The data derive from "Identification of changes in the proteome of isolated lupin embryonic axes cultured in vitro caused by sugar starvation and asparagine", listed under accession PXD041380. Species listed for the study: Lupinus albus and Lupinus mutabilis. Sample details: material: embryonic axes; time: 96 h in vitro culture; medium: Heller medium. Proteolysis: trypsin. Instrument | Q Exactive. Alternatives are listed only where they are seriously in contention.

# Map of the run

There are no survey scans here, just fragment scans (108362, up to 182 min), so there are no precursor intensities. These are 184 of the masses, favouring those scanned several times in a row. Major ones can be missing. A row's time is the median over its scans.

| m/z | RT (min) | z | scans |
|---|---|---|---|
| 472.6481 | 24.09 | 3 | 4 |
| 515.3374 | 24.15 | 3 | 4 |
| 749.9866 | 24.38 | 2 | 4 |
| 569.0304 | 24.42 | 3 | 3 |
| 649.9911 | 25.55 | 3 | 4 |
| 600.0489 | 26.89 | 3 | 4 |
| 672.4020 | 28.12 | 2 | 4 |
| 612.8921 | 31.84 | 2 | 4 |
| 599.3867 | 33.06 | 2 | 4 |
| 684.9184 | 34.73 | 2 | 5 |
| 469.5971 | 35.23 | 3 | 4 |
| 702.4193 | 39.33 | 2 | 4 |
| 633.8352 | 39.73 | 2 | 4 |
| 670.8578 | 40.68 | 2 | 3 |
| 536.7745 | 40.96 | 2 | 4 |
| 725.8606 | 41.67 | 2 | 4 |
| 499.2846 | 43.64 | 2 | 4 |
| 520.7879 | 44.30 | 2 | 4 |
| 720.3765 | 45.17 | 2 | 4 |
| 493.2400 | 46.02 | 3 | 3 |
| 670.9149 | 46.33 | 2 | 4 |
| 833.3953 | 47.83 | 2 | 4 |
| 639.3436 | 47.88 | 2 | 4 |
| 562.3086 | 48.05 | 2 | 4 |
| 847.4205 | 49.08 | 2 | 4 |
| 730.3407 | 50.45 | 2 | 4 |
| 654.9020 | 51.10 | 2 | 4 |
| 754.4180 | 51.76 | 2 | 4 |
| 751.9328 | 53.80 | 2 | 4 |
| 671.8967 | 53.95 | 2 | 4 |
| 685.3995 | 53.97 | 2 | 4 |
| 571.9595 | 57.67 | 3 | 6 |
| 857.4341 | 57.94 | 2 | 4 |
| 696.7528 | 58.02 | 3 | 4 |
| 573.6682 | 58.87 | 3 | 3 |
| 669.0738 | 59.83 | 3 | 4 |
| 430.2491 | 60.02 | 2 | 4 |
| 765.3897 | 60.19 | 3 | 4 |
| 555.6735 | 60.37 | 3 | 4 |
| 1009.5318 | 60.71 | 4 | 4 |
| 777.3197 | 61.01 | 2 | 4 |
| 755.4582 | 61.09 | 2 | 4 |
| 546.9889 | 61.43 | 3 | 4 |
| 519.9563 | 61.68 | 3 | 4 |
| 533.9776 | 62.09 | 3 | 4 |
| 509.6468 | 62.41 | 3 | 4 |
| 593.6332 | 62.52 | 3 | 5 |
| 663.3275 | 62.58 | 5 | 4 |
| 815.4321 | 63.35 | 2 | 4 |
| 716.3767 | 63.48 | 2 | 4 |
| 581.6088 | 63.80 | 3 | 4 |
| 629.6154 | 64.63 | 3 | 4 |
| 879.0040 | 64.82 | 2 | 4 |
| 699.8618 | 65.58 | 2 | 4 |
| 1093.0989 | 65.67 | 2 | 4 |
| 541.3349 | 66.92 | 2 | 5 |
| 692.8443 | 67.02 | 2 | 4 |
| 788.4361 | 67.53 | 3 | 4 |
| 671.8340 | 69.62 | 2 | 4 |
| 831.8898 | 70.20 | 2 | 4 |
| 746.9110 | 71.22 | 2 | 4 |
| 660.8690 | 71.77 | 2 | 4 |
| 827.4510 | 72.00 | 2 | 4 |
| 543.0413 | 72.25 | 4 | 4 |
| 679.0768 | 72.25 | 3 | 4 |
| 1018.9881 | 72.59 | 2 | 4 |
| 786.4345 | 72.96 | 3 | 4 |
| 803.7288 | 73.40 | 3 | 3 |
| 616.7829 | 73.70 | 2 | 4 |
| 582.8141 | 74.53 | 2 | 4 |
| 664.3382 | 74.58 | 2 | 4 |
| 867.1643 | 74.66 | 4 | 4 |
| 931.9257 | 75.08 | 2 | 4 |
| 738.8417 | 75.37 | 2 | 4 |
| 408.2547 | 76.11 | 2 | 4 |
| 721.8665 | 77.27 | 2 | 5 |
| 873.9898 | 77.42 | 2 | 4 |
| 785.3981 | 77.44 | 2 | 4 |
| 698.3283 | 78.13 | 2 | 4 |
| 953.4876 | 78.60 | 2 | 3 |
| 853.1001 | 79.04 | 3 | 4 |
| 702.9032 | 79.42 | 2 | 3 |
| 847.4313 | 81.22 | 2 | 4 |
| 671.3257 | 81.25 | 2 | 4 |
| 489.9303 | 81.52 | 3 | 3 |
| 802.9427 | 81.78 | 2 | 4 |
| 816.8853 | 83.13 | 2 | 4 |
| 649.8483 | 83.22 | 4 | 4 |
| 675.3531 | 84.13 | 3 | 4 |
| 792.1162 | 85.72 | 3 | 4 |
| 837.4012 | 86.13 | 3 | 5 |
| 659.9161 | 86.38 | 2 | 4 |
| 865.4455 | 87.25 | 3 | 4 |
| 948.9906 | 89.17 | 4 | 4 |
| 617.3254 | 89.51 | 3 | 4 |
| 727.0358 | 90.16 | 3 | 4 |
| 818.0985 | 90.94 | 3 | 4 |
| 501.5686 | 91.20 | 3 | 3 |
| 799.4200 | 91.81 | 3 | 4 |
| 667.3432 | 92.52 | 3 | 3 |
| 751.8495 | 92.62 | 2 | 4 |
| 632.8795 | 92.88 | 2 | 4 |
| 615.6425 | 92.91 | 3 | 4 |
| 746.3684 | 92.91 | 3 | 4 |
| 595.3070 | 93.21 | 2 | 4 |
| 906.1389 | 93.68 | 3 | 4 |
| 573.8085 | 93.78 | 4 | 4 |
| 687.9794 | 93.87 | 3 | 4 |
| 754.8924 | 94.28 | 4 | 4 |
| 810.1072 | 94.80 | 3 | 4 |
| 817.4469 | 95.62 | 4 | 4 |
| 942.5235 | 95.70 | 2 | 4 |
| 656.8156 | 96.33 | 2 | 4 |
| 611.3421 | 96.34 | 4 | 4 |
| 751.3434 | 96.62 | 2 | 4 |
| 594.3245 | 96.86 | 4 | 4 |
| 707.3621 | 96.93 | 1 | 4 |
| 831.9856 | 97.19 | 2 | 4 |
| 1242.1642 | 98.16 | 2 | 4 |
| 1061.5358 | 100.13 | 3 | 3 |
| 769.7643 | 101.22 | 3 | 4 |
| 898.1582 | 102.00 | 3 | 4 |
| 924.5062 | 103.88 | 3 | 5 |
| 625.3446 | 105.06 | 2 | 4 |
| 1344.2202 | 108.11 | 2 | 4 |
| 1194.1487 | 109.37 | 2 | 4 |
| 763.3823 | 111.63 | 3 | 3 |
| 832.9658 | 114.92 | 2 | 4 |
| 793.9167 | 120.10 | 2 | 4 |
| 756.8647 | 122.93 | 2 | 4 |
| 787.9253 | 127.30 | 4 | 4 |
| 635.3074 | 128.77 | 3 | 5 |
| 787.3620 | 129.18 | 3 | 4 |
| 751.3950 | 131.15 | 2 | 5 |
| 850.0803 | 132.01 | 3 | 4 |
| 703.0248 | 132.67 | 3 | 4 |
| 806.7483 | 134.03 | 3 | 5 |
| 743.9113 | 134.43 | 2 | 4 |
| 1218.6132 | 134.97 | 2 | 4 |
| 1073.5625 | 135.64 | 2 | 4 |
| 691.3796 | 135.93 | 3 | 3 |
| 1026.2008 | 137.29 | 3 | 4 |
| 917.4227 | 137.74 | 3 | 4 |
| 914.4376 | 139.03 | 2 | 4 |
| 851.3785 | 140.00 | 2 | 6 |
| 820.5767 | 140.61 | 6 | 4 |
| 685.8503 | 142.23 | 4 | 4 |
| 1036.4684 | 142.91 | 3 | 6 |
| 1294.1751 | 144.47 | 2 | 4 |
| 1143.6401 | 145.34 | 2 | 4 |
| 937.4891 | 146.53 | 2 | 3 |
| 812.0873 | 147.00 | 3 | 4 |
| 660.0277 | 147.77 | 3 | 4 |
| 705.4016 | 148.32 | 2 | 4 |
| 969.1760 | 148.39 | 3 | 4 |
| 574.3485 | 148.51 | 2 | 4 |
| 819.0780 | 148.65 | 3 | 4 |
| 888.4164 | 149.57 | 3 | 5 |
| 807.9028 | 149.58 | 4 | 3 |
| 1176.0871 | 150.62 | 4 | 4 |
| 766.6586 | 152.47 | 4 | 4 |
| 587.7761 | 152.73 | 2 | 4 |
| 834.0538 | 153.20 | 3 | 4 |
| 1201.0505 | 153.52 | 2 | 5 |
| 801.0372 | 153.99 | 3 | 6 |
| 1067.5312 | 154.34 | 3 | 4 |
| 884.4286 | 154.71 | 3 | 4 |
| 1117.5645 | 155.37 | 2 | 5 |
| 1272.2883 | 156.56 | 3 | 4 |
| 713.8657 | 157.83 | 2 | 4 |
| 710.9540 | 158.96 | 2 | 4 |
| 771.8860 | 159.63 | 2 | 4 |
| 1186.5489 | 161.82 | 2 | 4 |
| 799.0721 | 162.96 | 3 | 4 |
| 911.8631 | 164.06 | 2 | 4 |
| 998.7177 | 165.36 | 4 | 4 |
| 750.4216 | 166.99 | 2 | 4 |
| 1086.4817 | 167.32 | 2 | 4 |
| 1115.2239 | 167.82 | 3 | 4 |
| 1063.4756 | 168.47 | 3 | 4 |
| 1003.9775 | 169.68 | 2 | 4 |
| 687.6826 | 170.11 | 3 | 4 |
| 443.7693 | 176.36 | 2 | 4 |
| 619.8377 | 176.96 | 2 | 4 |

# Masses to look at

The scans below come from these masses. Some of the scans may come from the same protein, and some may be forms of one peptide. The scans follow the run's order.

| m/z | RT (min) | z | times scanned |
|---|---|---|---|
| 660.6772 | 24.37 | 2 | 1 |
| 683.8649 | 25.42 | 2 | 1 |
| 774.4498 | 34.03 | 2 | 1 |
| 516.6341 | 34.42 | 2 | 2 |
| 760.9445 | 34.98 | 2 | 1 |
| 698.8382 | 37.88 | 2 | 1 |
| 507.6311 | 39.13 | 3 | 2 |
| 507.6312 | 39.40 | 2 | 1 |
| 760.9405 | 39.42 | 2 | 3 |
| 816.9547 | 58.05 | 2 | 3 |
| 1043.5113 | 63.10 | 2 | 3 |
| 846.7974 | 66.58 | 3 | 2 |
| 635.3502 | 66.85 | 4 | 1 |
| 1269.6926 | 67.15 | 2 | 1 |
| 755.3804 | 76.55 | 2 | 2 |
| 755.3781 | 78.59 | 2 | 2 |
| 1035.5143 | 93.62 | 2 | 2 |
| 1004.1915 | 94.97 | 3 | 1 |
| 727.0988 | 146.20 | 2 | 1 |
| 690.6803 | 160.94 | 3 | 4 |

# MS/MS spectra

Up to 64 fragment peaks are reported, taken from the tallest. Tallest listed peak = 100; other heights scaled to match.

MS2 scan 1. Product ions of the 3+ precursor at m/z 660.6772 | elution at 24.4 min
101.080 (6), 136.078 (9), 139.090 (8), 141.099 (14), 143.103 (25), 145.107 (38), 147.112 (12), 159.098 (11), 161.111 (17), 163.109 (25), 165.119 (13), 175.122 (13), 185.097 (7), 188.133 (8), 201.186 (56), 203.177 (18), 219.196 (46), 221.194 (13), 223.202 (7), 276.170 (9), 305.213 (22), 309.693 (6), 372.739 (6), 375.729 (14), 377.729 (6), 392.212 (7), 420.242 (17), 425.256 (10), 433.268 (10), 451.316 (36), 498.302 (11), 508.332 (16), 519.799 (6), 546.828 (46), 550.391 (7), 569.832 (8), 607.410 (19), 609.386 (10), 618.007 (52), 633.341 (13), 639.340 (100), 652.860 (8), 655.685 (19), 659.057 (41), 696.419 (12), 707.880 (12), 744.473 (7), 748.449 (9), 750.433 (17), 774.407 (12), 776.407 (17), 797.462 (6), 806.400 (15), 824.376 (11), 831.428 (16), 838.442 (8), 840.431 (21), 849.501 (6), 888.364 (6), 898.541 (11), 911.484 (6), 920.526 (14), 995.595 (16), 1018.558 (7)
Peak identities: y1 +K(itraq8) = 451.32; y2 +V = 550.39; y3 +G = 607.41; y4 +H = 744.47; y4++ = 372.74; y6 +GP = 898.54; y7 +P = 995.60; y7++ = 498.30; y8++ +P = 546.83; b1 +(itraq8)-D = 420.24; b5 = 888.36; b5-CH4SO = 824.38; tag ion = 305.21
Best match: (itraq8)-DM(ox)SM(ox)SPPGPHGVK(itraq8)
Match confidence: high
Source protein: a variant or close relative of Aconitate hydratase (Lalb_Chr03g0028741, A0A6A4QR53, Lupinus albus)

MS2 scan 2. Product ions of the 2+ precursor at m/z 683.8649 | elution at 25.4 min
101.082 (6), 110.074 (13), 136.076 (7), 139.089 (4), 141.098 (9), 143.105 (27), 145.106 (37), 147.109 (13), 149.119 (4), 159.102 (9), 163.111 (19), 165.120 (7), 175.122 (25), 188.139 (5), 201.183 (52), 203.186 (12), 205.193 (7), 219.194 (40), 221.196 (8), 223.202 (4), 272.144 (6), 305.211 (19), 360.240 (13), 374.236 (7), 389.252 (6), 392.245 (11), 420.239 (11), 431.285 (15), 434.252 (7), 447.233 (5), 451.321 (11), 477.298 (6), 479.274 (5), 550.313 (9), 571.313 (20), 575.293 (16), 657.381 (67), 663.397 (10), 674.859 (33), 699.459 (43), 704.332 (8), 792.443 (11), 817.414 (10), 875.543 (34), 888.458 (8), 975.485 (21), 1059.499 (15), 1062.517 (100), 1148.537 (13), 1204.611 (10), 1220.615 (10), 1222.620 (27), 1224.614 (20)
Peak identities: y1 +R = 175.12; y4 +SAN = 447.23; y5 +Q = 575.29; y6 +E = 704.33; y7 +L = 817.41; y8 +A = 888.46; y9 +S = 975.49; b1 +(itraq8)-S = 392.25; b2 +S = 479.27; b3 +A = 550.31; b4 +L = 663.40; b5 +E = 792.44; p-H2O++ = 674.86; tag ion = 305.21
Best match: (itraq8)-SSALEQSANR
Match confidence: high
Source protein: AIG1-type G domain-containing protein (LLUT_LOCUS30963, A0AAV1Y7G2, Lupinus luteus)

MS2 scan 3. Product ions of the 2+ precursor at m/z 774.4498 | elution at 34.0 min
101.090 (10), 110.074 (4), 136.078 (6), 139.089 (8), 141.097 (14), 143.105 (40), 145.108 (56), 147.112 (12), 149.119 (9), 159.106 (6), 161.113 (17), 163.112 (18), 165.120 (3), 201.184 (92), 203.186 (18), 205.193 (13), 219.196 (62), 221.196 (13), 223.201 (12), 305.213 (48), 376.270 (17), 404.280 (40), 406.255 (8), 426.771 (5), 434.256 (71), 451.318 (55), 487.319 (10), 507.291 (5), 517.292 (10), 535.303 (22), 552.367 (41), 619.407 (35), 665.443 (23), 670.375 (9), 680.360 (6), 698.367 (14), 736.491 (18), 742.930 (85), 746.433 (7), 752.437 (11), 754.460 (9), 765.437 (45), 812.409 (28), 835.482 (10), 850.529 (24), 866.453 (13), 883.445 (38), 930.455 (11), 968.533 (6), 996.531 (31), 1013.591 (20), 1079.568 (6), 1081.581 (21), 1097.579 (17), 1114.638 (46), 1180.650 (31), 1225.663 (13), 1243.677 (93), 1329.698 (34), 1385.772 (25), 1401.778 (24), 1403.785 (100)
Peak identities: y1 +K(itraq8) = 451.32; y2 +T = 552.37; y3 +I = 665.44; y4 +A = 736.49; y5 +N = 850.53; y6 +Y = 1013.59; y7 +T = 1114.64; b1 +(itraq8)-E = 434.26; b2 +T = 535.30; b3 +Y = 698.37; b4 +N = 812.41; b5 +A = 883.45; b6 +I = 996.53; b7 +T = 1097.58; b2-H2O = 517.29; b3-H2O = 680.36; b7-H2O = 1079.57; a3 = 670.38; a6 = 968.53; p-H2O++ = 765.44; imm(Y) = 136.08; tag ion = 305.21
Best match: (itraq8)-ETYNAITK(itraq8)
Match confidence: high
Source protein: a variant or close relative of Aconitate hydratase (Lalb_Chr03g0028741, A0A6A4QR53, Lupinus albus)

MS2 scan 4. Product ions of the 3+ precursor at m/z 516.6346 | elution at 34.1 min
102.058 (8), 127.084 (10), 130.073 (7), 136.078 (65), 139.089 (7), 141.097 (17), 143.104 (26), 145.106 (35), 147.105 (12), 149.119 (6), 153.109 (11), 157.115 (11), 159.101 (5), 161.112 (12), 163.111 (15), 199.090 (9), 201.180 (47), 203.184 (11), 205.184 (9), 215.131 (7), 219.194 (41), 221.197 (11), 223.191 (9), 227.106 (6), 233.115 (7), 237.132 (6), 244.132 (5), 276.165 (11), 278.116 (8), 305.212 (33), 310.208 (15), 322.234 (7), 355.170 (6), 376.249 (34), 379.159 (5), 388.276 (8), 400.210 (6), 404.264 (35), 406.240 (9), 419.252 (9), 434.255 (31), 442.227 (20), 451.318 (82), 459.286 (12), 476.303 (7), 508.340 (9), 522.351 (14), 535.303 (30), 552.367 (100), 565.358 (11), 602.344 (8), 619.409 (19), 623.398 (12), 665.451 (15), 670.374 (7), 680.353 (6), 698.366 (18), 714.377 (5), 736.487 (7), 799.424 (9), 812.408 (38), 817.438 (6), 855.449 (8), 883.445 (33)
The same neutral mass as scan 3, in a different charge state and at about the same time. Shared peaks include scan 3's b2, b3, b4, b5, y1, y2, y3 and y4.
Peak identities: y1 +K(itraq8) = 451.32; y2 +T = 552.37; y3 +I = 665.45; y4 +A = 736.49; b1 +(itraq8)-E = 434.26; b2 +T = 535.30; b3 +Y = 698.37; b4 +N = 812.41; b5 +A = 883.45; b3-H2O = 680.35; a3 = 670.37; a5 = 855.45; TYN internal = 379.16; imm(Y) = 136.08; tag ion = 305.21
Best match: (itraq8)-ETYNAITK(itraq8)
Match confidence: high
Source protein: a variant or close relative of Aconitate hydratase (Lalb_Chr03g0028741, A0A6A4QR53, Lupinus albus)

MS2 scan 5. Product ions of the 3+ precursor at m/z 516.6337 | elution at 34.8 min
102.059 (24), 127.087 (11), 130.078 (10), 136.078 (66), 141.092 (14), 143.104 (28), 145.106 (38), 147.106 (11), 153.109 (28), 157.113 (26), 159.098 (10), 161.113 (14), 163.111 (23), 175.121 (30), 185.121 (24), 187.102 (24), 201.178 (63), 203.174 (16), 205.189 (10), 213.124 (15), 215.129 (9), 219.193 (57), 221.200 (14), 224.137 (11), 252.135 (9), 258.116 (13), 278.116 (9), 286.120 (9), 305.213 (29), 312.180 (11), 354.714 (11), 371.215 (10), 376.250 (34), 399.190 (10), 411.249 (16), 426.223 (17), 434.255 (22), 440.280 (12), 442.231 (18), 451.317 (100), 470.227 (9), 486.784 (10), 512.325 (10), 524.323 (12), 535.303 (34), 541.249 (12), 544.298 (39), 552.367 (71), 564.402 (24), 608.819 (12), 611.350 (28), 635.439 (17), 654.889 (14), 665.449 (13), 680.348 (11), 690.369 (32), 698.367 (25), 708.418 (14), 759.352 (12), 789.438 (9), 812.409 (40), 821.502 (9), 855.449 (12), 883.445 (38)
Same precursor as scan 4. The peaks in common include that scan's b1, b2, b3, b4, b5, y1, y2 and y3.
Peak identities: y1 +K(itraq8) = 451.32; y2 +T = 552.37; y3 +I = 665.45; b1 +(itraq8)-E = 434.26; b2 +T = 535.30; b3 +Y = 698.37; b4 +N = 812.41; b5 +A = 883.45; a5 = 855.45; imm(Y) = 136.08; tag ion = 305.21
Best match: (itraq8)-ETYNAITK(itraq8)
Match confidence: high
Source protein: a variant or close relative of Aconitate hydratase (Lalb_Chr03g0028741, A0A6A4QR53, Lupinus albus)

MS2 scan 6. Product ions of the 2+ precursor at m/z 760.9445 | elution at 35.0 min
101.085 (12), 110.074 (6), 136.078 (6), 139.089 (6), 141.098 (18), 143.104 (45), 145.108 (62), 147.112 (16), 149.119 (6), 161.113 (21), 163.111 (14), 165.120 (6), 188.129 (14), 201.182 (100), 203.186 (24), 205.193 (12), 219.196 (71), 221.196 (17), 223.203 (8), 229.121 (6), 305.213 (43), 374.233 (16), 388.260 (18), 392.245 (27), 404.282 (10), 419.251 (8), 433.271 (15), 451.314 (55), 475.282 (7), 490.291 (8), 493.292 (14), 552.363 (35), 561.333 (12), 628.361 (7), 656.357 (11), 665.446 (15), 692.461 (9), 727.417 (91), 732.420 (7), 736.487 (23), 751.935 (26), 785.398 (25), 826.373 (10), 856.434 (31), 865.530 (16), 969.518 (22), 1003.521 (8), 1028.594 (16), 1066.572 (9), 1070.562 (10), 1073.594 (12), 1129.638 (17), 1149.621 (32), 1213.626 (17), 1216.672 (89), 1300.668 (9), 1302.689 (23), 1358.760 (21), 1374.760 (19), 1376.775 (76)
Peak identities: y1 +K(itraq8) = 451.31; y2 +T = 552.36; y3 +I = 665.45; y4 +A = 736.49; y5 +E = 865.53; y5++ = 433.27; y6 +Y = 1028.59; y7 +T = 1129.64; b1 +(itraq8)-S = 392.25; b2 +T = 493.29; b3 +Y = 656.36; b4 +E = 785.40; b5 +A = 856.43; b6 +I = 969.52; b7 +T = 1070.56; b2-H2O = 475.28; a3 = 628.36; p-H2O++ = 751.94; imm(Y) = 136.08; tag ion = 305.21
Best match: (itraq8)-STYEAITK(itraq8)
Match confidence: high
Source protein: Aconitate hydratase (Lalb_Chr03g0028741, A0A6A4QR53, Lupinus albus)

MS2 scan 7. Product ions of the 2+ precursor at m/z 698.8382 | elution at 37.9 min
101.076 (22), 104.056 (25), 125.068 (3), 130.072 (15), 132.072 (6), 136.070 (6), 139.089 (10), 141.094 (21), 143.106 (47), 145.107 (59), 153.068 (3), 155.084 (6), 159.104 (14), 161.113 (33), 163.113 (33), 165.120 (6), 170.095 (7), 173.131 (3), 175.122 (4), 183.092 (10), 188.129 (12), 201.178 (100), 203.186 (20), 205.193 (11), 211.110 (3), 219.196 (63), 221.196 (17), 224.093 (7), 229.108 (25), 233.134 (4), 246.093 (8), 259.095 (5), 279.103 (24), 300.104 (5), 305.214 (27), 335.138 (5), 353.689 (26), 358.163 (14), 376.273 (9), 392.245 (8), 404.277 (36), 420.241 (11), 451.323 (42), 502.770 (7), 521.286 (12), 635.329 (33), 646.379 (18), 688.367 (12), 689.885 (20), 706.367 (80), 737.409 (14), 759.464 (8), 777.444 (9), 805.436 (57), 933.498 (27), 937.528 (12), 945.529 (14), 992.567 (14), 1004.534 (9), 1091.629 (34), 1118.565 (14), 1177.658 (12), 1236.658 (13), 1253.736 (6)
Peak identities: y2 +ME = 279.10; b1 +(itraq8)-S = 392.25; b2 +E = 521.29; b3 +N = 635.33; b4 +A = 706.37; b5 +V = 805.44; b6 +Q = 933.50; b7 +A = 1004.53; b8 +N = 1118.57; b4-H2O = 688.37; a5 = 777.44; tag ion = 305.21
Best match: (itraq8)-SENAVQANME
Match confidence: high
Source protein: Aconitate hydratase (Lalb_Chr03g0028741, A0A6A4QR53, Lupinus albus)

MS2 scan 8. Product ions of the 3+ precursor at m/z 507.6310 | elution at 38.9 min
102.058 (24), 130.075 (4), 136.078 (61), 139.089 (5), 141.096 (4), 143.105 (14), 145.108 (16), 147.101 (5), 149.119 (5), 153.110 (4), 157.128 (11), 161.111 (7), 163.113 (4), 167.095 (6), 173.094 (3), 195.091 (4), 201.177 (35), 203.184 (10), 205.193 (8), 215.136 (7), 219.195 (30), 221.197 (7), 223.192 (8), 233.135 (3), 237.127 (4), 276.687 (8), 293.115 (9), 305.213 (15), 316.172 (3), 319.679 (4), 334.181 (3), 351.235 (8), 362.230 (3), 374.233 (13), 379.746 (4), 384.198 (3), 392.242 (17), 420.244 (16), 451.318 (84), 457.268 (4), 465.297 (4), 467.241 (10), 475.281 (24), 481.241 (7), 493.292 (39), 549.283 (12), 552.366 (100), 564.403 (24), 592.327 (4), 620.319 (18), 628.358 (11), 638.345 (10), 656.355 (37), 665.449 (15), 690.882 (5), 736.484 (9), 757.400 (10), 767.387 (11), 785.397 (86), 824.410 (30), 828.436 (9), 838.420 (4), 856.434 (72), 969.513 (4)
The same neutral mass as scan 6, in a different charge state, but 4 min later. Shared peaks include scan 6's b3, b4, b5, b6, y1, y2, y3 and y4.
Peak identities: y1 +K(itraq8) = 451.32; y2 +T = 552.37; y2++ = 276.69; y3 +I = 665.45; y4 +A = 736.48; b1 +(itraq8)-S = 392.24; b2 +T = 493.29; b3 +Y = 656.36; b4 +E = 785.40; b5 +A = 856.43; b6 +I = 969.51; b2-H2O = 475.28; b3-H2O = 638.35; b4-H2O = 767.39; b5-H2O = 838.42; a2 = 465.30; a3 = 628.36; a4 = 757.40; a5 = 828.44; YE internal = 293.12; tag ion = 305.21
Best match: (itraq8)-STYEAITK(itraq8)
Match confidence: high
Source protein: Aconitate hydratase (Lalb_Chr03g0028741, A0A6A4QR53, Lupinus albus)

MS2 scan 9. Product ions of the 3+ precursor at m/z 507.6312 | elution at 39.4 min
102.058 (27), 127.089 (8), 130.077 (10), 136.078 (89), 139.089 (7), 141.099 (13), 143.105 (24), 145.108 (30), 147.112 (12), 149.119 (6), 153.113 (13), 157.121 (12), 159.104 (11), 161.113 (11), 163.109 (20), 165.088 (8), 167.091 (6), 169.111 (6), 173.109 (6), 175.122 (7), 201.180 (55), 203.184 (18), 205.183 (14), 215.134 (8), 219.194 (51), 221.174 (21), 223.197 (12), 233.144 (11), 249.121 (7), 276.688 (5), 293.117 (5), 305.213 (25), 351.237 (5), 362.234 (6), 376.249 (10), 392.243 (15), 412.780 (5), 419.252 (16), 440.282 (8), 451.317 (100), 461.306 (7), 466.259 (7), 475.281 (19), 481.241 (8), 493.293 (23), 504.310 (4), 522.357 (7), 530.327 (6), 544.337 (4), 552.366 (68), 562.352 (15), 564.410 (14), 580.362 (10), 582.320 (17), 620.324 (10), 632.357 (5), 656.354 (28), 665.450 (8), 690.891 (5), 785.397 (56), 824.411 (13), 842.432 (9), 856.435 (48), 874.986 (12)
Same precursor as scan 8. Shared peaks include scan 8's b2, b3, b4, b5, y1, y2, y2++ and y3.
Peak identities: y1 +K(itraq8) = 451.32; y2 +T = 552.37; y2++ = 276.69; y3 +I = 665.45; b1 +(itraq8)-S = 392.24; b2 +T = 493.29; b3 +Y = 656.35; b4 +E = 785.40; b5 +A = 856.44; b2-H2O = 475.28; tag ion = 305.21
Best match: (itraq8)-STYEAITK(itraq8)
Match confidence: high
Source protein: Aconitate hydratase (Lalb_Chr03g0028741, A0A6A4QR53, Lupinus albus)

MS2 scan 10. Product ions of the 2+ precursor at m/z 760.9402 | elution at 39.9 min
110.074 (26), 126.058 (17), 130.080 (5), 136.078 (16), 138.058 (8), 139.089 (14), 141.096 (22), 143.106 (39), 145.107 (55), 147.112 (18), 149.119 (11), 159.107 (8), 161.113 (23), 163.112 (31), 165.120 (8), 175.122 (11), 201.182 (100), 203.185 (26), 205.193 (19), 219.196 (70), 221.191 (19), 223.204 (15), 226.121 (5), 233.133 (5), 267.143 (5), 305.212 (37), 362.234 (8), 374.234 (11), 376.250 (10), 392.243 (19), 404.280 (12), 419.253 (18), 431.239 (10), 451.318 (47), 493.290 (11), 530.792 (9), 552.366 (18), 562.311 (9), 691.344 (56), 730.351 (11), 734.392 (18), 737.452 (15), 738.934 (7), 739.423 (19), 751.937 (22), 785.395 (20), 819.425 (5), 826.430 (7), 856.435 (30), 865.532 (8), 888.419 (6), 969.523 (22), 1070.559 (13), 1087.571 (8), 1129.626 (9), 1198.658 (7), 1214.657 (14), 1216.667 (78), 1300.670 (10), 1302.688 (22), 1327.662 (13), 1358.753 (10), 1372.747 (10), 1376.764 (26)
Same neutral mass as scan 8, in a different charge state. Recurring here: that scan's b1, b2, b4, b5, b6, y1 and y2.
Peak identities: y1 +K(itraq8) = 451.32; y2 +T = 552.37; y5 +EAI = 865.53; y7 +TY = 1129.63; b1 +(itraq8)-S = 392.24; b2 +T = 493.29; b4 +YE = 785.40; b5 +A = 856.44; b6 +I = 969.52; b7 +T = 1070.56; p-H2O++ = 751.94; imm(Y) = 136.08; tag ion = 305.21
Best match: (itraq8)-STYEAITK(itraq8)
Match confidence: high
Source protein: Aconitate hydratase (Lalb_Chr03g0028741, A0A6A4QR53, Lupinus albus)

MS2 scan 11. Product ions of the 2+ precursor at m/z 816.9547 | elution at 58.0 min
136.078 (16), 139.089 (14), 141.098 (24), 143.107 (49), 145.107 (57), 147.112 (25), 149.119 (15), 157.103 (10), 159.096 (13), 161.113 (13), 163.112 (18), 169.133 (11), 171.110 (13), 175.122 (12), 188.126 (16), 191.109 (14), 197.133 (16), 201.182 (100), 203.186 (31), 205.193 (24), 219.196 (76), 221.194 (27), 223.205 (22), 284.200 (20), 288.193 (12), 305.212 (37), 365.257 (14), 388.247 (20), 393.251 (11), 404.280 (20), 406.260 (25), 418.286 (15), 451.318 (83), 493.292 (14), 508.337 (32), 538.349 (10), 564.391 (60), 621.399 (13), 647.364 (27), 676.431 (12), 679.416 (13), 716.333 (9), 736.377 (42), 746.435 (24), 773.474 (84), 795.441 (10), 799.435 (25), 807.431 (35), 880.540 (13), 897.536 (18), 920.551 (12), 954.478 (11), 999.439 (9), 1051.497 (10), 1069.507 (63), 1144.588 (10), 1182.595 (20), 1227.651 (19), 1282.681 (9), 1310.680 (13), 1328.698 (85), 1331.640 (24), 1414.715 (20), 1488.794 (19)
Peak identities: y1 +K(itraq8) = 451.32; y5 = 897.54; y9 = 1227.65; b1 +(itraq8)-T = 406.26; b2 +S = 493.29; b5 +AGD = 736.38; b7 +AF = 954.48; b8 +D = 1069.51; b9 +I = 1182.60; b8-H2O = 1051.50; tag ion = 305.21
Best match: (itraq8)-TSAGDAFDIK(itraq8)
Match confidence: high
Source protein: Methylthioribose-1-phosphate isomerase (Lalb_Chr11g0074191, A0A6A5P4M4, Lupinus albus)

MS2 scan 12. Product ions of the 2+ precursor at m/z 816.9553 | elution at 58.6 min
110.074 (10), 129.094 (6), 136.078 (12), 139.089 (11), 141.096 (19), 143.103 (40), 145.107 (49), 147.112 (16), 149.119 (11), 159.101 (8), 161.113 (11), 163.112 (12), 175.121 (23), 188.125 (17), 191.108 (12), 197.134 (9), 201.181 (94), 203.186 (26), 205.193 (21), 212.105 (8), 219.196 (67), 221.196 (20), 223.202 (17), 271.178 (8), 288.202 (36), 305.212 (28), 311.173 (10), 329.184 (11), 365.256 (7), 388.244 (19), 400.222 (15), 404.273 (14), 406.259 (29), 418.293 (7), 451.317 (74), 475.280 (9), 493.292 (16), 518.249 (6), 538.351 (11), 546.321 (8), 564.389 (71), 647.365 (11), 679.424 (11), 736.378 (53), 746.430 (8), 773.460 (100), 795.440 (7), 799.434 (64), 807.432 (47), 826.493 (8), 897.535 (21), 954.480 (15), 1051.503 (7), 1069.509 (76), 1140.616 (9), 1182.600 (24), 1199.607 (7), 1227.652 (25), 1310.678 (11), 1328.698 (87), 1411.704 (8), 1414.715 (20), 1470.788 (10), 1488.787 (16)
The same precursor as scan 11. The peaks in common include scan 11's b2, b5, b7, b8, b9, y1, y5 and y9.
Peak identities: y1 +K(itraq8) = 451.32; y3 +DI = 679.42; y4 +F = 826.49; y5 +A = 897.54; y8 +AGD = 1140.62; y9 +S = 1227.65; b1 +(itraq8)-T = 406.26; b2 +S = 493.29; b5 +AGD = 736.38; b7 +AF = 954.48; b8 +D = 1069.51; b9 +I = 1182.60; b2-H2O = 475.28; b3-H2O = 546.32; b8-H2O = 1051.50; tag ion = 305.21
Best match: (itraq8)-TSAGDAFDIK(itraq8)
Match confidence: high
Source protein: Methylthioribose-1-phosphate isomerase (Lalb_Chr11g0074191, A0A6A5P4M4, Lupinus albus)

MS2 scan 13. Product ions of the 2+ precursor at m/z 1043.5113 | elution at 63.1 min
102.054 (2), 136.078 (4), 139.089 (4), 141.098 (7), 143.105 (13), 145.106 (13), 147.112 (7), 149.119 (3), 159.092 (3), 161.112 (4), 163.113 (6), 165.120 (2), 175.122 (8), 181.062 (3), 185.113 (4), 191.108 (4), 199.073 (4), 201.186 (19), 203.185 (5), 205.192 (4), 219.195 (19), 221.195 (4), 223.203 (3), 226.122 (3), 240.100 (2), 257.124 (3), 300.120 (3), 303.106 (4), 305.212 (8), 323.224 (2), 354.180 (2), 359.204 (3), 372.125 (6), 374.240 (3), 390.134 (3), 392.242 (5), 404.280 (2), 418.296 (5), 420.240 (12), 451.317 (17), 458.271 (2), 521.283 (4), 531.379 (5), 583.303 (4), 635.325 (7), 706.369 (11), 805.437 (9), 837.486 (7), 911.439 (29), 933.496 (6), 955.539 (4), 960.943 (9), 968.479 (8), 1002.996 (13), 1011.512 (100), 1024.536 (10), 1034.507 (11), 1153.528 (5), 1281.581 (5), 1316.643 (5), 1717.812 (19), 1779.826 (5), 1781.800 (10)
Against scan 7, this peptide measures about 689.35 Da heavier. Recurring here: scan 7's b1, b2, b3, b4, b5 and b6.
Peak identities: y1 +R = 175.12; y9 = 1153.53; y10 +Q = 1281.58; b1 +(itraq8)-S = 392.24; b2 +E = 521.28; b3 +N = 635.33; b4 +A = 706.37; b5 +V = 805.44; b6 +Q = 933.50; p-CH4SO++ = 1011.51; p-H2O++ = 1034.51; imm(E) = 102.05; tag ion = 305.21
Best match: (itraq8)-SENAVQANM(ox)ELEFQR
Match confidence: fairly high
Source protein: Aconitate hydratase (Lalb_Chr03g0028741, A0A6A4QR53, Lupinus albus)

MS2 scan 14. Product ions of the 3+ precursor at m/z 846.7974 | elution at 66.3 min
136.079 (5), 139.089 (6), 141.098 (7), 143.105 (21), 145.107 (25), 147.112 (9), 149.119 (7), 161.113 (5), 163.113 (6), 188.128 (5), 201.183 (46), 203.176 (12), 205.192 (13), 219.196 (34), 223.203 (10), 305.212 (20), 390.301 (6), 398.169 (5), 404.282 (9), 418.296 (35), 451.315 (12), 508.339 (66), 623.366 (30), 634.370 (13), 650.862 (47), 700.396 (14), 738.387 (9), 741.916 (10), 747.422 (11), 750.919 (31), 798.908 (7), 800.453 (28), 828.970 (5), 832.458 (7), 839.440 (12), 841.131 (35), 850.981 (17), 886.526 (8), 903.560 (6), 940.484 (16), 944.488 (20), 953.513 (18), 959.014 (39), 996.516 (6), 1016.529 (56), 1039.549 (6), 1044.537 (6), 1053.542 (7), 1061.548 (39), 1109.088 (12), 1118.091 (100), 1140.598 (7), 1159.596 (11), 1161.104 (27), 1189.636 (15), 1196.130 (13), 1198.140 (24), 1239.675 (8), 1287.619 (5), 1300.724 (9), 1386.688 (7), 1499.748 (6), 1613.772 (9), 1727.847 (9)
Peak identities: y1 +K(itraq8) = 451.32; y2 +G = 508.34; b1 +(itraq8)-I = 418.30; b3 +SE = 634.37; b5 +IR = 903.56; b9 = 1300.72; b9++ = 650.86; b10++ +V = 700.40; b11++ +T = 750.92; b12++ +V = 800.45; b13++ +T = 850.98; b15++ +TD = 959.01; b17++ +NG = 1044.54; b5-NH3 = 886.53; b11-H2O++ = 741.92; a1 = 390.30; p-NH3+++ = 841.13; PGQD internal = 398.17; tag ion = 305.21
Best match: (itraq8)-ISEIRPGQDVTVTTDNGK(itraq8)
Match confidence: fairly high
Source protein: Aconitate hydratase (Lalb_Chr03g0028741, A0A6A4QR53, Lupinus albus)

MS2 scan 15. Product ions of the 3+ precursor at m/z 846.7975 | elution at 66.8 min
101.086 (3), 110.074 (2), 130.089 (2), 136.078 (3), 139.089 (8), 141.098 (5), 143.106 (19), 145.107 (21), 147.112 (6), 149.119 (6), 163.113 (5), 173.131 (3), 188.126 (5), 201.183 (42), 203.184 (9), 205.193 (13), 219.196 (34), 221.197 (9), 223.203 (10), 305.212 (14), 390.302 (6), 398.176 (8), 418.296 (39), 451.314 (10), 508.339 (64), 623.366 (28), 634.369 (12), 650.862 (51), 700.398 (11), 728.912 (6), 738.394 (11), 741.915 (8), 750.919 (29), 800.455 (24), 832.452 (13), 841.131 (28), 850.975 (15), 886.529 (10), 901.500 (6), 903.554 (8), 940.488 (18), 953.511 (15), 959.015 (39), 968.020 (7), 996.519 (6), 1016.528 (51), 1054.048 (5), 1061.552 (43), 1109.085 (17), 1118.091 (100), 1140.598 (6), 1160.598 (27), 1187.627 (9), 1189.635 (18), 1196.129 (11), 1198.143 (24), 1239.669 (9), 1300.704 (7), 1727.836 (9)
The same precursor as scan 14. The peaks in common include that scan's b9++, b10++, b11++, b12++, b13++, b15++, y1 and y2.
Peak identities: y1 +K(itraq8) = 451.31; y2 +G = 508.34; b1 +(itraq8)-I = 418.30; b3 +SE = 634.37; b5 +IR = 903.55; b9 = 1300.70; b9++ = 650.86; b10++ +V = 700.40; b11++ +T = 750.92; b12++ +V = 800.46; b13++ +T = 850.98; b14++ +T = 901.50; b15++ +D = 959.02; b5-NH3 = 886.53; b11-H2O++ = 741.92; a1 = 390.30; p-NH3+++ = 841.13; tag ion = 305.21
Best match: (itraq8)-ISEIRPGQDVTVTTDNGK(itraq8)
Match confidence: fairly high
Source protein: Aconitate hydratase (Lalb_Chr03g0028741, A0A6A4QR53, Lupinus albus)

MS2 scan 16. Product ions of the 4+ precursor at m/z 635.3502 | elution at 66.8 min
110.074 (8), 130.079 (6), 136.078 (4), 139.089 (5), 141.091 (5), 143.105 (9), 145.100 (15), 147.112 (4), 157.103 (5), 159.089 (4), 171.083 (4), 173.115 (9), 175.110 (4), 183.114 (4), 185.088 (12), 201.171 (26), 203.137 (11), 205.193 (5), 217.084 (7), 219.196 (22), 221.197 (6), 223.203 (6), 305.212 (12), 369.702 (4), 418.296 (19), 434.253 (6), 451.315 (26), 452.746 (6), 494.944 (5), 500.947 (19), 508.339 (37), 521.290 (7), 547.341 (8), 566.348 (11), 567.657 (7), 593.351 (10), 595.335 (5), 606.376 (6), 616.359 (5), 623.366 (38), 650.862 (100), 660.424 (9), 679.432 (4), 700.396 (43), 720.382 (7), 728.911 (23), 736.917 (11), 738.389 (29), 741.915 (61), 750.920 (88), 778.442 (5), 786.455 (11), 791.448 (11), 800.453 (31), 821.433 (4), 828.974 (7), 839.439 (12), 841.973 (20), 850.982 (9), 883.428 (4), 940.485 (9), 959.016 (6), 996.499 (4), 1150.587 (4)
Same neutral mass as scan 15, in a different charge state and at about the same time. The peaks in common include that scan's b9++, b10++, b11++, b12++, b13++, b15++, y1 and y2.
Peak identities: y1 +K(itraq8) = 451.32; y2 +G = 508.34; b1 +(itraq8)-I = 418.30; b8++ = 593.35; b9++ +D = 650.86; b10++ +V = 700.40; b11++ +T = 750.92; b12++ +V = 800.45; b13++ +T = 850.98; b15++ +TD = 959.02; y4-NH3 = 720.38; y5-NH3 = 821.43; b3-H2O = 616.36; b11-H2O++ = 741.92; b12-H2O++ = 791.45; b13-H2O++ = 841.97; a3 = 606.38; tag ion = 305.21
Best match: (itraq8)-ISEIRPGQDVTVTTDNGK(itraq8)
Match confidence: fairly high
Source protein: Aconitate hydratase (Lalb_Chr03g0028741, A0A6A4QR53, Lupinus albus)

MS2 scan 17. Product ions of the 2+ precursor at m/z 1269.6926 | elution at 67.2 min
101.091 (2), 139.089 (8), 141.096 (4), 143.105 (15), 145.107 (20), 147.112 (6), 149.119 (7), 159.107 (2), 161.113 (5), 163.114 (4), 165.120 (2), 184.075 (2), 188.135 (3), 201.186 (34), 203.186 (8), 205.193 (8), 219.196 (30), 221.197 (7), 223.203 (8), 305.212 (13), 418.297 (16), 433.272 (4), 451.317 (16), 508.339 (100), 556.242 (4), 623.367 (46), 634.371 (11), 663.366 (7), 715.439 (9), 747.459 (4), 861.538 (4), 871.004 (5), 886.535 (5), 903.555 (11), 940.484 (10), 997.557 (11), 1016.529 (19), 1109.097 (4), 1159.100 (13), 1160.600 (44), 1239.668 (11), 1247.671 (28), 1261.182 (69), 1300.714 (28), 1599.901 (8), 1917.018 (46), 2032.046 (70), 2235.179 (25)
Same neutral mass as scan 15, in a different charge state and at about the same time. The peaks in common include that scan's b1, b3, b5, b9, y1 and y2.
Peak identities: y1 +K(itraq8) = 451.32; y2 +G = 508.34; b1 +(itraq8)-I = 418.30; b3 +SE = 634.37; b4 +I = 747.46; b5 +R = 903.56; b9 = 1300.71; b12 +VTV = 1599.90; b15 +TTD = 1917.02; b5-NH3 = 886.54; p-NH3++ = 1261.18; tag ion = 305.21
Best match: (itraq8)-ISEIRPGQDVTVTTDNGK(itraq8)
Match confidence: fairly high
Source protein: Aconitate hydratase (Lalb_Chr03g0028741, A0A6A4QR53, Lupinus albus)

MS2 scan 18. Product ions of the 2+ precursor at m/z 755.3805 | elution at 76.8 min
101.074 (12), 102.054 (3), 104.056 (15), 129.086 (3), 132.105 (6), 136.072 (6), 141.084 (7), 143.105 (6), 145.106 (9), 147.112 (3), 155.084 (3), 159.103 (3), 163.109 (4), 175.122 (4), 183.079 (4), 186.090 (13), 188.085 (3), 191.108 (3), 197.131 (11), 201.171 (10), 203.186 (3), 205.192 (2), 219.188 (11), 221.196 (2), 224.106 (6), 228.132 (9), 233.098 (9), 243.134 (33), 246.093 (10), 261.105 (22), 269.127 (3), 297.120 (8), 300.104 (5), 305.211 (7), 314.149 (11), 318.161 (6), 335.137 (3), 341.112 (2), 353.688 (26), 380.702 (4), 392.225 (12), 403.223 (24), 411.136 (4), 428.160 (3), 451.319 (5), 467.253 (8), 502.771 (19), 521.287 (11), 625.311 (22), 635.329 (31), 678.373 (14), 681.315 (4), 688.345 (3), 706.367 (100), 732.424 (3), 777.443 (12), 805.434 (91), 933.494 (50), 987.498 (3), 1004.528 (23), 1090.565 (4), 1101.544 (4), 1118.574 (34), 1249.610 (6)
Compared with scan 7, this peptide measures about 113.08 Da heavier. Shared peaks include scan 7's b2, b3, b4, b5, b6, b7 and b8.
Peak identities: b2 +(itraq8)-SE = 521.29; b3 +N = 635.33; b4 +A = 706.37; b5 +V = 805.43; b6 +Q = 933.49; b7 +A = 1004.53; b8 +N = 1118.57; b9 +M = 1249.61; y2-H2O = 243.13; b7-NH3 = 987.50; b8-NH3 = 1101.54; a4 = 678.37; a5 = 777.44; VQ internal = 228.13; imm(E) = 102.05; tag ion = 305.21
Best match: (itraq8)-SENAVQANMEL
Match confidence: high
Source protein: Aconitate hydratase (Lalb_Chr03g0028741, A0A6A4QR53, Lupinus albus)

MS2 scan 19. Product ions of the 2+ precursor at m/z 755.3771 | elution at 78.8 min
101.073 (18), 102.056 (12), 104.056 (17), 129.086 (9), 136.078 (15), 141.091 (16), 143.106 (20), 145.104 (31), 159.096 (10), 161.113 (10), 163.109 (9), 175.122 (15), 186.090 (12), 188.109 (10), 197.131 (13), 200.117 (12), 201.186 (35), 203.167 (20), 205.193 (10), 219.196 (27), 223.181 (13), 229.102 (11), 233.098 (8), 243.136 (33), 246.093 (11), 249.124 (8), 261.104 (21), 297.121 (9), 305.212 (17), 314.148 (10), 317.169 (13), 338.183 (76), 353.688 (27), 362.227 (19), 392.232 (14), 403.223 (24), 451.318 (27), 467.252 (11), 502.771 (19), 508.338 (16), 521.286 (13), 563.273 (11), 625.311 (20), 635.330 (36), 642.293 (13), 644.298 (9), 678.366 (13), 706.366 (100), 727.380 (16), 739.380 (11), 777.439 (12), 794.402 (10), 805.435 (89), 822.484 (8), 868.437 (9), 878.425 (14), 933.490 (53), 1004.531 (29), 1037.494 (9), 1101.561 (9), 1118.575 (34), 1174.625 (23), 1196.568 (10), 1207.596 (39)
The same precursor as scan 18, but 2 min later. Recurring here: that scan's b2, b3, b4, b5, b6, b7 and b8.
Peak identities: b2 +(itraq8)-SE = 521.29; b3 +N = 635.33; b4 +A = 706.37; b5 +V = 805.44; b6 +Q = 933.49; b7 +A = 1004.53; b8 +N = 1118.58; y2-H2O = 243.14; a5 = 777.44; QAN internal = 314.15; imm(E) = 102.06; tag ion = 305.21
Best match: (itraq8)-SENAVQANMEL
Match confidence: high
Source protein: Aconitate hydratase (Lalb_Chr03g0028741, A0A6A4QR53, Lupinus albus)

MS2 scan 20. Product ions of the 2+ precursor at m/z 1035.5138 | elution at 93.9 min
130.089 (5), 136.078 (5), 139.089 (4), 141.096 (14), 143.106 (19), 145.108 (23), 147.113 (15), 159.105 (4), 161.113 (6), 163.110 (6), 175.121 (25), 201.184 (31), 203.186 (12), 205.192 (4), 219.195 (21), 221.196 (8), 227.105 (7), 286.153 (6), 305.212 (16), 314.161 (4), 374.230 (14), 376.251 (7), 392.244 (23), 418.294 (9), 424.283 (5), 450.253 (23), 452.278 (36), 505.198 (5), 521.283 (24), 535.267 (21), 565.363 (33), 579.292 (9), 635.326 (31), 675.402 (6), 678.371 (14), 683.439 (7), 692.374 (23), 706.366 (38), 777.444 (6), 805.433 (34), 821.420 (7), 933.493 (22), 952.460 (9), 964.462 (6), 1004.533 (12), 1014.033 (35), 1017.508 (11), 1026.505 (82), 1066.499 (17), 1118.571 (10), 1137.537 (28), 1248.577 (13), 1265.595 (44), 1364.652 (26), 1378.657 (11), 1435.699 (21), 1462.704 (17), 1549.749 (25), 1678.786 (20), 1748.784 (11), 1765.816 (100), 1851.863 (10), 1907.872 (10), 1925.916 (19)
Against scan 13, the neutral mass is about 15.99 Da lighter. Shared peaks include scan 13's b1, b2, b3, b4, b5, b6 and y1. Shifted by that mass: that scan's y9 to 1137.54, y10 to 1265.60.
Peak identities: y1 +R = 175.12; y3 +FQ = 450.25; y4 +E = 579.29; y5 +L = 692.37; y6 +E = 821.42; y7 +M = 952.46; y8 +N = 1066.50; y9 +A = 1137.54; y10 +Q = 1265.60; y11 +V = 1364.65; y12 +A = 1435.70; y13 +N = 1549.75; y14 +E = 1678.79; b1 +(itraq8)-S = 392.24; b2 +E = 521.28; b3 +N = 635.33; b4 +A = 706.37; b5 +V = 805.43; b6 +Q = 933.49; b7 +A = 1004.53; b8 +N = 1118.57; b10 +ME = 1378.66; y2-NH3 = 286.15; y10-NH3 = 1248.58; a4 = 678.37; a5 = 777.44; p-H2O++ = 1026.51; tag ion = 305.21
Best match: (itraq8)-SENAVQANMELEFQR
Match confidence: high
Source protein: Aconitate hydratase (Lalb_Chr03g0028741, A0A6A4QR53, Lupinus albus)

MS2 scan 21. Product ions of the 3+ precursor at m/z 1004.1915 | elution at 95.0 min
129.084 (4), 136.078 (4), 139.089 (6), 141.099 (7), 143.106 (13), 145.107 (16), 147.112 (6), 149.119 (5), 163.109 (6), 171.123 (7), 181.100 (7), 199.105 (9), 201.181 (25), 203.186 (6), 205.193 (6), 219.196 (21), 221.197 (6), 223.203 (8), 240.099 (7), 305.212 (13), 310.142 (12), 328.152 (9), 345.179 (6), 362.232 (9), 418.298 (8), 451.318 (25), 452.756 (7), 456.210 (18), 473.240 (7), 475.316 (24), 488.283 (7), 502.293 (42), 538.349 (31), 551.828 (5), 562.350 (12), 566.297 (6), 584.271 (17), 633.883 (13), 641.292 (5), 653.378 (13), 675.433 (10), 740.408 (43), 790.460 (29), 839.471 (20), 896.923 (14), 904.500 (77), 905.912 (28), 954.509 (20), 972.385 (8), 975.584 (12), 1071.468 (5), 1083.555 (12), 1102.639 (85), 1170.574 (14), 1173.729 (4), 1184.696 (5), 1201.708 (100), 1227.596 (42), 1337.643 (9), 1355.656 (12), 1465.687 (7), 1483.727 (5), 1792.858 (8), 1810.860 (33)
Peak identities: y2 +K(itraq8)S = 538.35; y4 +DS = 740.41; b1 +(itraq8)-G = 362.23; b2 +I = 475.32; b3 +S = 562.35; b4 +L = 675.43; b5 +D = 790.46; b6 +N = 904.50; b8 +VV = 1102.64; b9 +V = 1201.71; y15-NH3 = 1792.86; y15-NH3++ = 896.92; tag ion = 305.21
Best match: (itraq8)-GISLDNVVVPTDQQGAEGVSDSK(itraq8)S
Match confidence: fairly high
Source protein: AIG1-type G domain-containing protein (LLUT_LOCUS30963, A0AAV1Y7G2, Lupinus luteus)

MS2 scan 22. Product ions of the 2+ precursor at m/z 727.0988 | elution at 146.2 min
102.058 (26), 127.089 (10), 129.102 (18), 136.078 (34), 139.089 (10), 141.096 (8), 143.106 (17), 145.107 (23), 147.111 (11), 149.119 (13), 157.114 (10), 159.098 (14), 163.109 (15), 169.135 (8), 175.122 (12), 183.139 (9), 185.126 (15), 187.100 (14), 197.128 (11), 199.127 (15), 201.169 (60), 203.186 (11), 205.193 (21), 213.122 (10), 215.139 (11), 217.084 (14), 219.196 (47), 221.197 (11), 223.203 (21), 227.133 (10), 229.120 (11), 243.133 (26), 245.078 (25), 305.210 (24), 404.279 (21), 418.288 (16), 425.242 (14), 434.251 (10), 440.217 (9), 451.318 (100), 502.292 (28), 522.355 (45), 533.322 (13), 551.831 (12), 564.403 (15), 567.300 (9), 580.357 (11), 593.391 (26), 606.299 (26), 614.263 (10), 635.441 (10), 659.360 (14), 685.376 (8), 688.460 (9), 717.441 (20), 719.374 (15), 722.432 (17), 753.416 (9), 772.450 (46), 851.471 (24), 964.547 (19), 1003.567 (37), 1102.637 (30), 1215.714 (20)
Peak identities: no assignments
Best match: unidentified

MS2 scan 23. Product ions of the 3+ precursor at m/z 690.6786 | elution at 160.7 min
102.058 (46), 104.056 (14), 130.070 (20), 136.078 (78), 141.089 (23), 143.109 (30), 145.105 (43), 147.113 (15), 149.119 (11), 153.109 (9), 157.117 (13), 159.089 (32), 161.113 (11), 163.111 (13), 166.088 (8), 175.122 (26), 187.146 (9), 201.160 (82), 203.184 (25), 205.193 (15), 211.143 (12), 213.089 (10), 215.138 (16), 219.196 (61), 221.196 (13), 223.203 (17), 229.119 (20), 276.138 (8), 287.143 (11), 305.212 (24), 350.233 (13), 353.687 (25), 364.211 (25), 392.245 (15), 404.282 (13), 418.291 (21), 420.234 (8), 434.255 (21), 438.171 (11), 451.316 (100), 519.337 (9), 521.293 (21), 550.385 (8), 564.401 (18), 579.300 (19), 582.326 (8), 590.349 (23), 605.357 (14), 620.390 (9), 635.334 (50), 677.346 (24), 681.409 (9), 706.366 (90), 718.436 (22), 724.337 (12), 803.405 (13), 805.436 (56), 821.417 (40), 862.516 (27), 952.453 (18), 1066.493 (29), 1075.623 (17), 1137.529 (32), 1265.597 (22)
The same neutral mass as scan 20, at another charge, but 67 min later. Recurring here: scan 20's b4, b5, y1, y6, y7, y8, y9 and y10.
Peak identities: y1 +R = 175.12; y6 = 821.42; y7 +M = 952.45; y8 +N = 1066.49; y9 +A = 1137.53; y10 +Q = 1265.60; b1 +(itraq8)-S = 392.25; b2 +E = 521.29; b3 +N = 635.33; b4 +A = 706.37; b5 +V = 805.44; y6-H2O = 803.41; tag ion = 305.21
Best match: (itraq8)-SENAVQANMELEFQR
Match confidence: high
Source protein: Aconitate hydratase (Lalb_Chr03g0028741, A0A6A4QR53, Lupinus albus)

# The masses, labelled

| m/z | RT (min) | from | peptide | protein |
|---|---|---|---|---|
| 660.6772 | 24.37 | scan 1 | (itraq8)-DM(ox)SM(ox)SPPGPHGVK(itraq8) | a variant or close relative of Aconitate hydratase (A0A6A4QR53) |
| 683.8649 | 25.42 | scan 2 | (itraq8)-SSALEQSANR | AIG1-type G domain-containing protein (A0AAV1Y7G2) |
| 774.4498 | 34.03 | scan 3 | (itraq8)-ETYNAITK(itraq8) | a variant or close relative of Aconitate hydratase (A0A6A4QR53) |
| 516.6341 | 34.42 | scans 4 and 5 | (itraq8)-ETYNAITK(itraq8) | a variant or close relative of Aconitate hydratase (A0A6A4QR53) |
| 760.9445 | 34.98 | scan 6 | (itraq8)-STYEAITK(itraq8) | Aconitate hydratase (A0A6A4QR53) |
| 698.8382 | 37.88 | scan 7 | (itraq8)-SENAVQANME | Aconitate hydratase (A0A6A4QR53) |
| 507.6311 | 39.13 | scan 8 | (itraq8)-STYEAITK(itraq8) | Aconitate hydratase (A0A6A4QR53) |
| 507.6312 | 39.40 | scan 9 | (itraq8)-STYEAITK(itraq8) | Aconitate hydratase (A0A6A4QR53) |
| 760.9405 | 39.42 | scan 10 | (itraq8)-STYEAITK(itraq8) | Aconitate hydratase (A0A6A4QR53) |
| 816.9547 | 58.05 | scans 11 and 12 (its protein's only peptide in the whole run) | (itraq8)-TSAGDAFDIK(itraq8) | Methylthioribose-1-phosphate isomerase (A0A6A5P4M4) (rests on one peptide) |
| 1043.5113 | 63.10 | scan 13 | (itraq8)-SENAVQANM(ox)ELEFQR | Aconitate hydratase (A0A6A4QR53) |
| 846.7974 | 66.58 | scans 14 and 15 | (itraq8)-ISEIRPGQDVTVTTDNGK(itraq8) | Aconitate hydratase (A0A6A4QR53) |
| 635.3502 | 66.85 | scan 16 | (itraq8)-ISEIRPGQDVTVTTDNGK(itraq8) | Aconitate hydratase (A0A6A4QR53) |
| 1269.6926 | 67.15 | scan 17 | (itraq8)-ISEIRPGQDVTVTTDNGK(itraq8) | Aconitate hydratase (A0A6A4QR53) |
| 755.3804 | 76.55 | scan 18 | (itraq8)-SENAVQANMEL | Aconitate hydratase (A0A6A4QR53) |
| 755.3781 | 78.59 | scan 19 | (itraq8)-SENAVQANMEL | Aconitate hydratase (A0A6A4QR53) |
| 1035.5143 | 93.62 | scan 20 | (itraq8)-SENAVQANMELEFQR | Aconitate hydratase (A0A6A4QR53) |
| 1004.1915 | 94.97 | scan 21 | (itraq8)-GISLDNVVVPTDQQGAEGVSDSK(itraq8)S | AIG1-type G domain-containing protein (A0AAV1Y7G2) |
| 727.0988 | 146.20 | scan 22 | unassigned | - |
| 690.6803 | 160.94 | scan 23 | (itraq8)-SENAVQANMELEFQR | Aconitate hydratase (A0A6A4QR53) |

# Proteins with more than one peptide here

- Scans 1, 3, 4, 5, 6, 7, 8, 9, 10, 13, 14, 15, 16, 17, 18, 19, 20 and 23: 7 peptides of Aconitate hydratase (Lalb_Chr03g0028741, A0A6A4QR53, Lupinus albus) or of its close relatives.
- Scans 2 and 21: 2 peptides of AIG1-type G domain-containing protein (LLUT_LOCUS30963, A0AAV1Y7G2, Lupinus luteus). These scans cover residues 475-498 and 1120-1129 of its 1704 residues.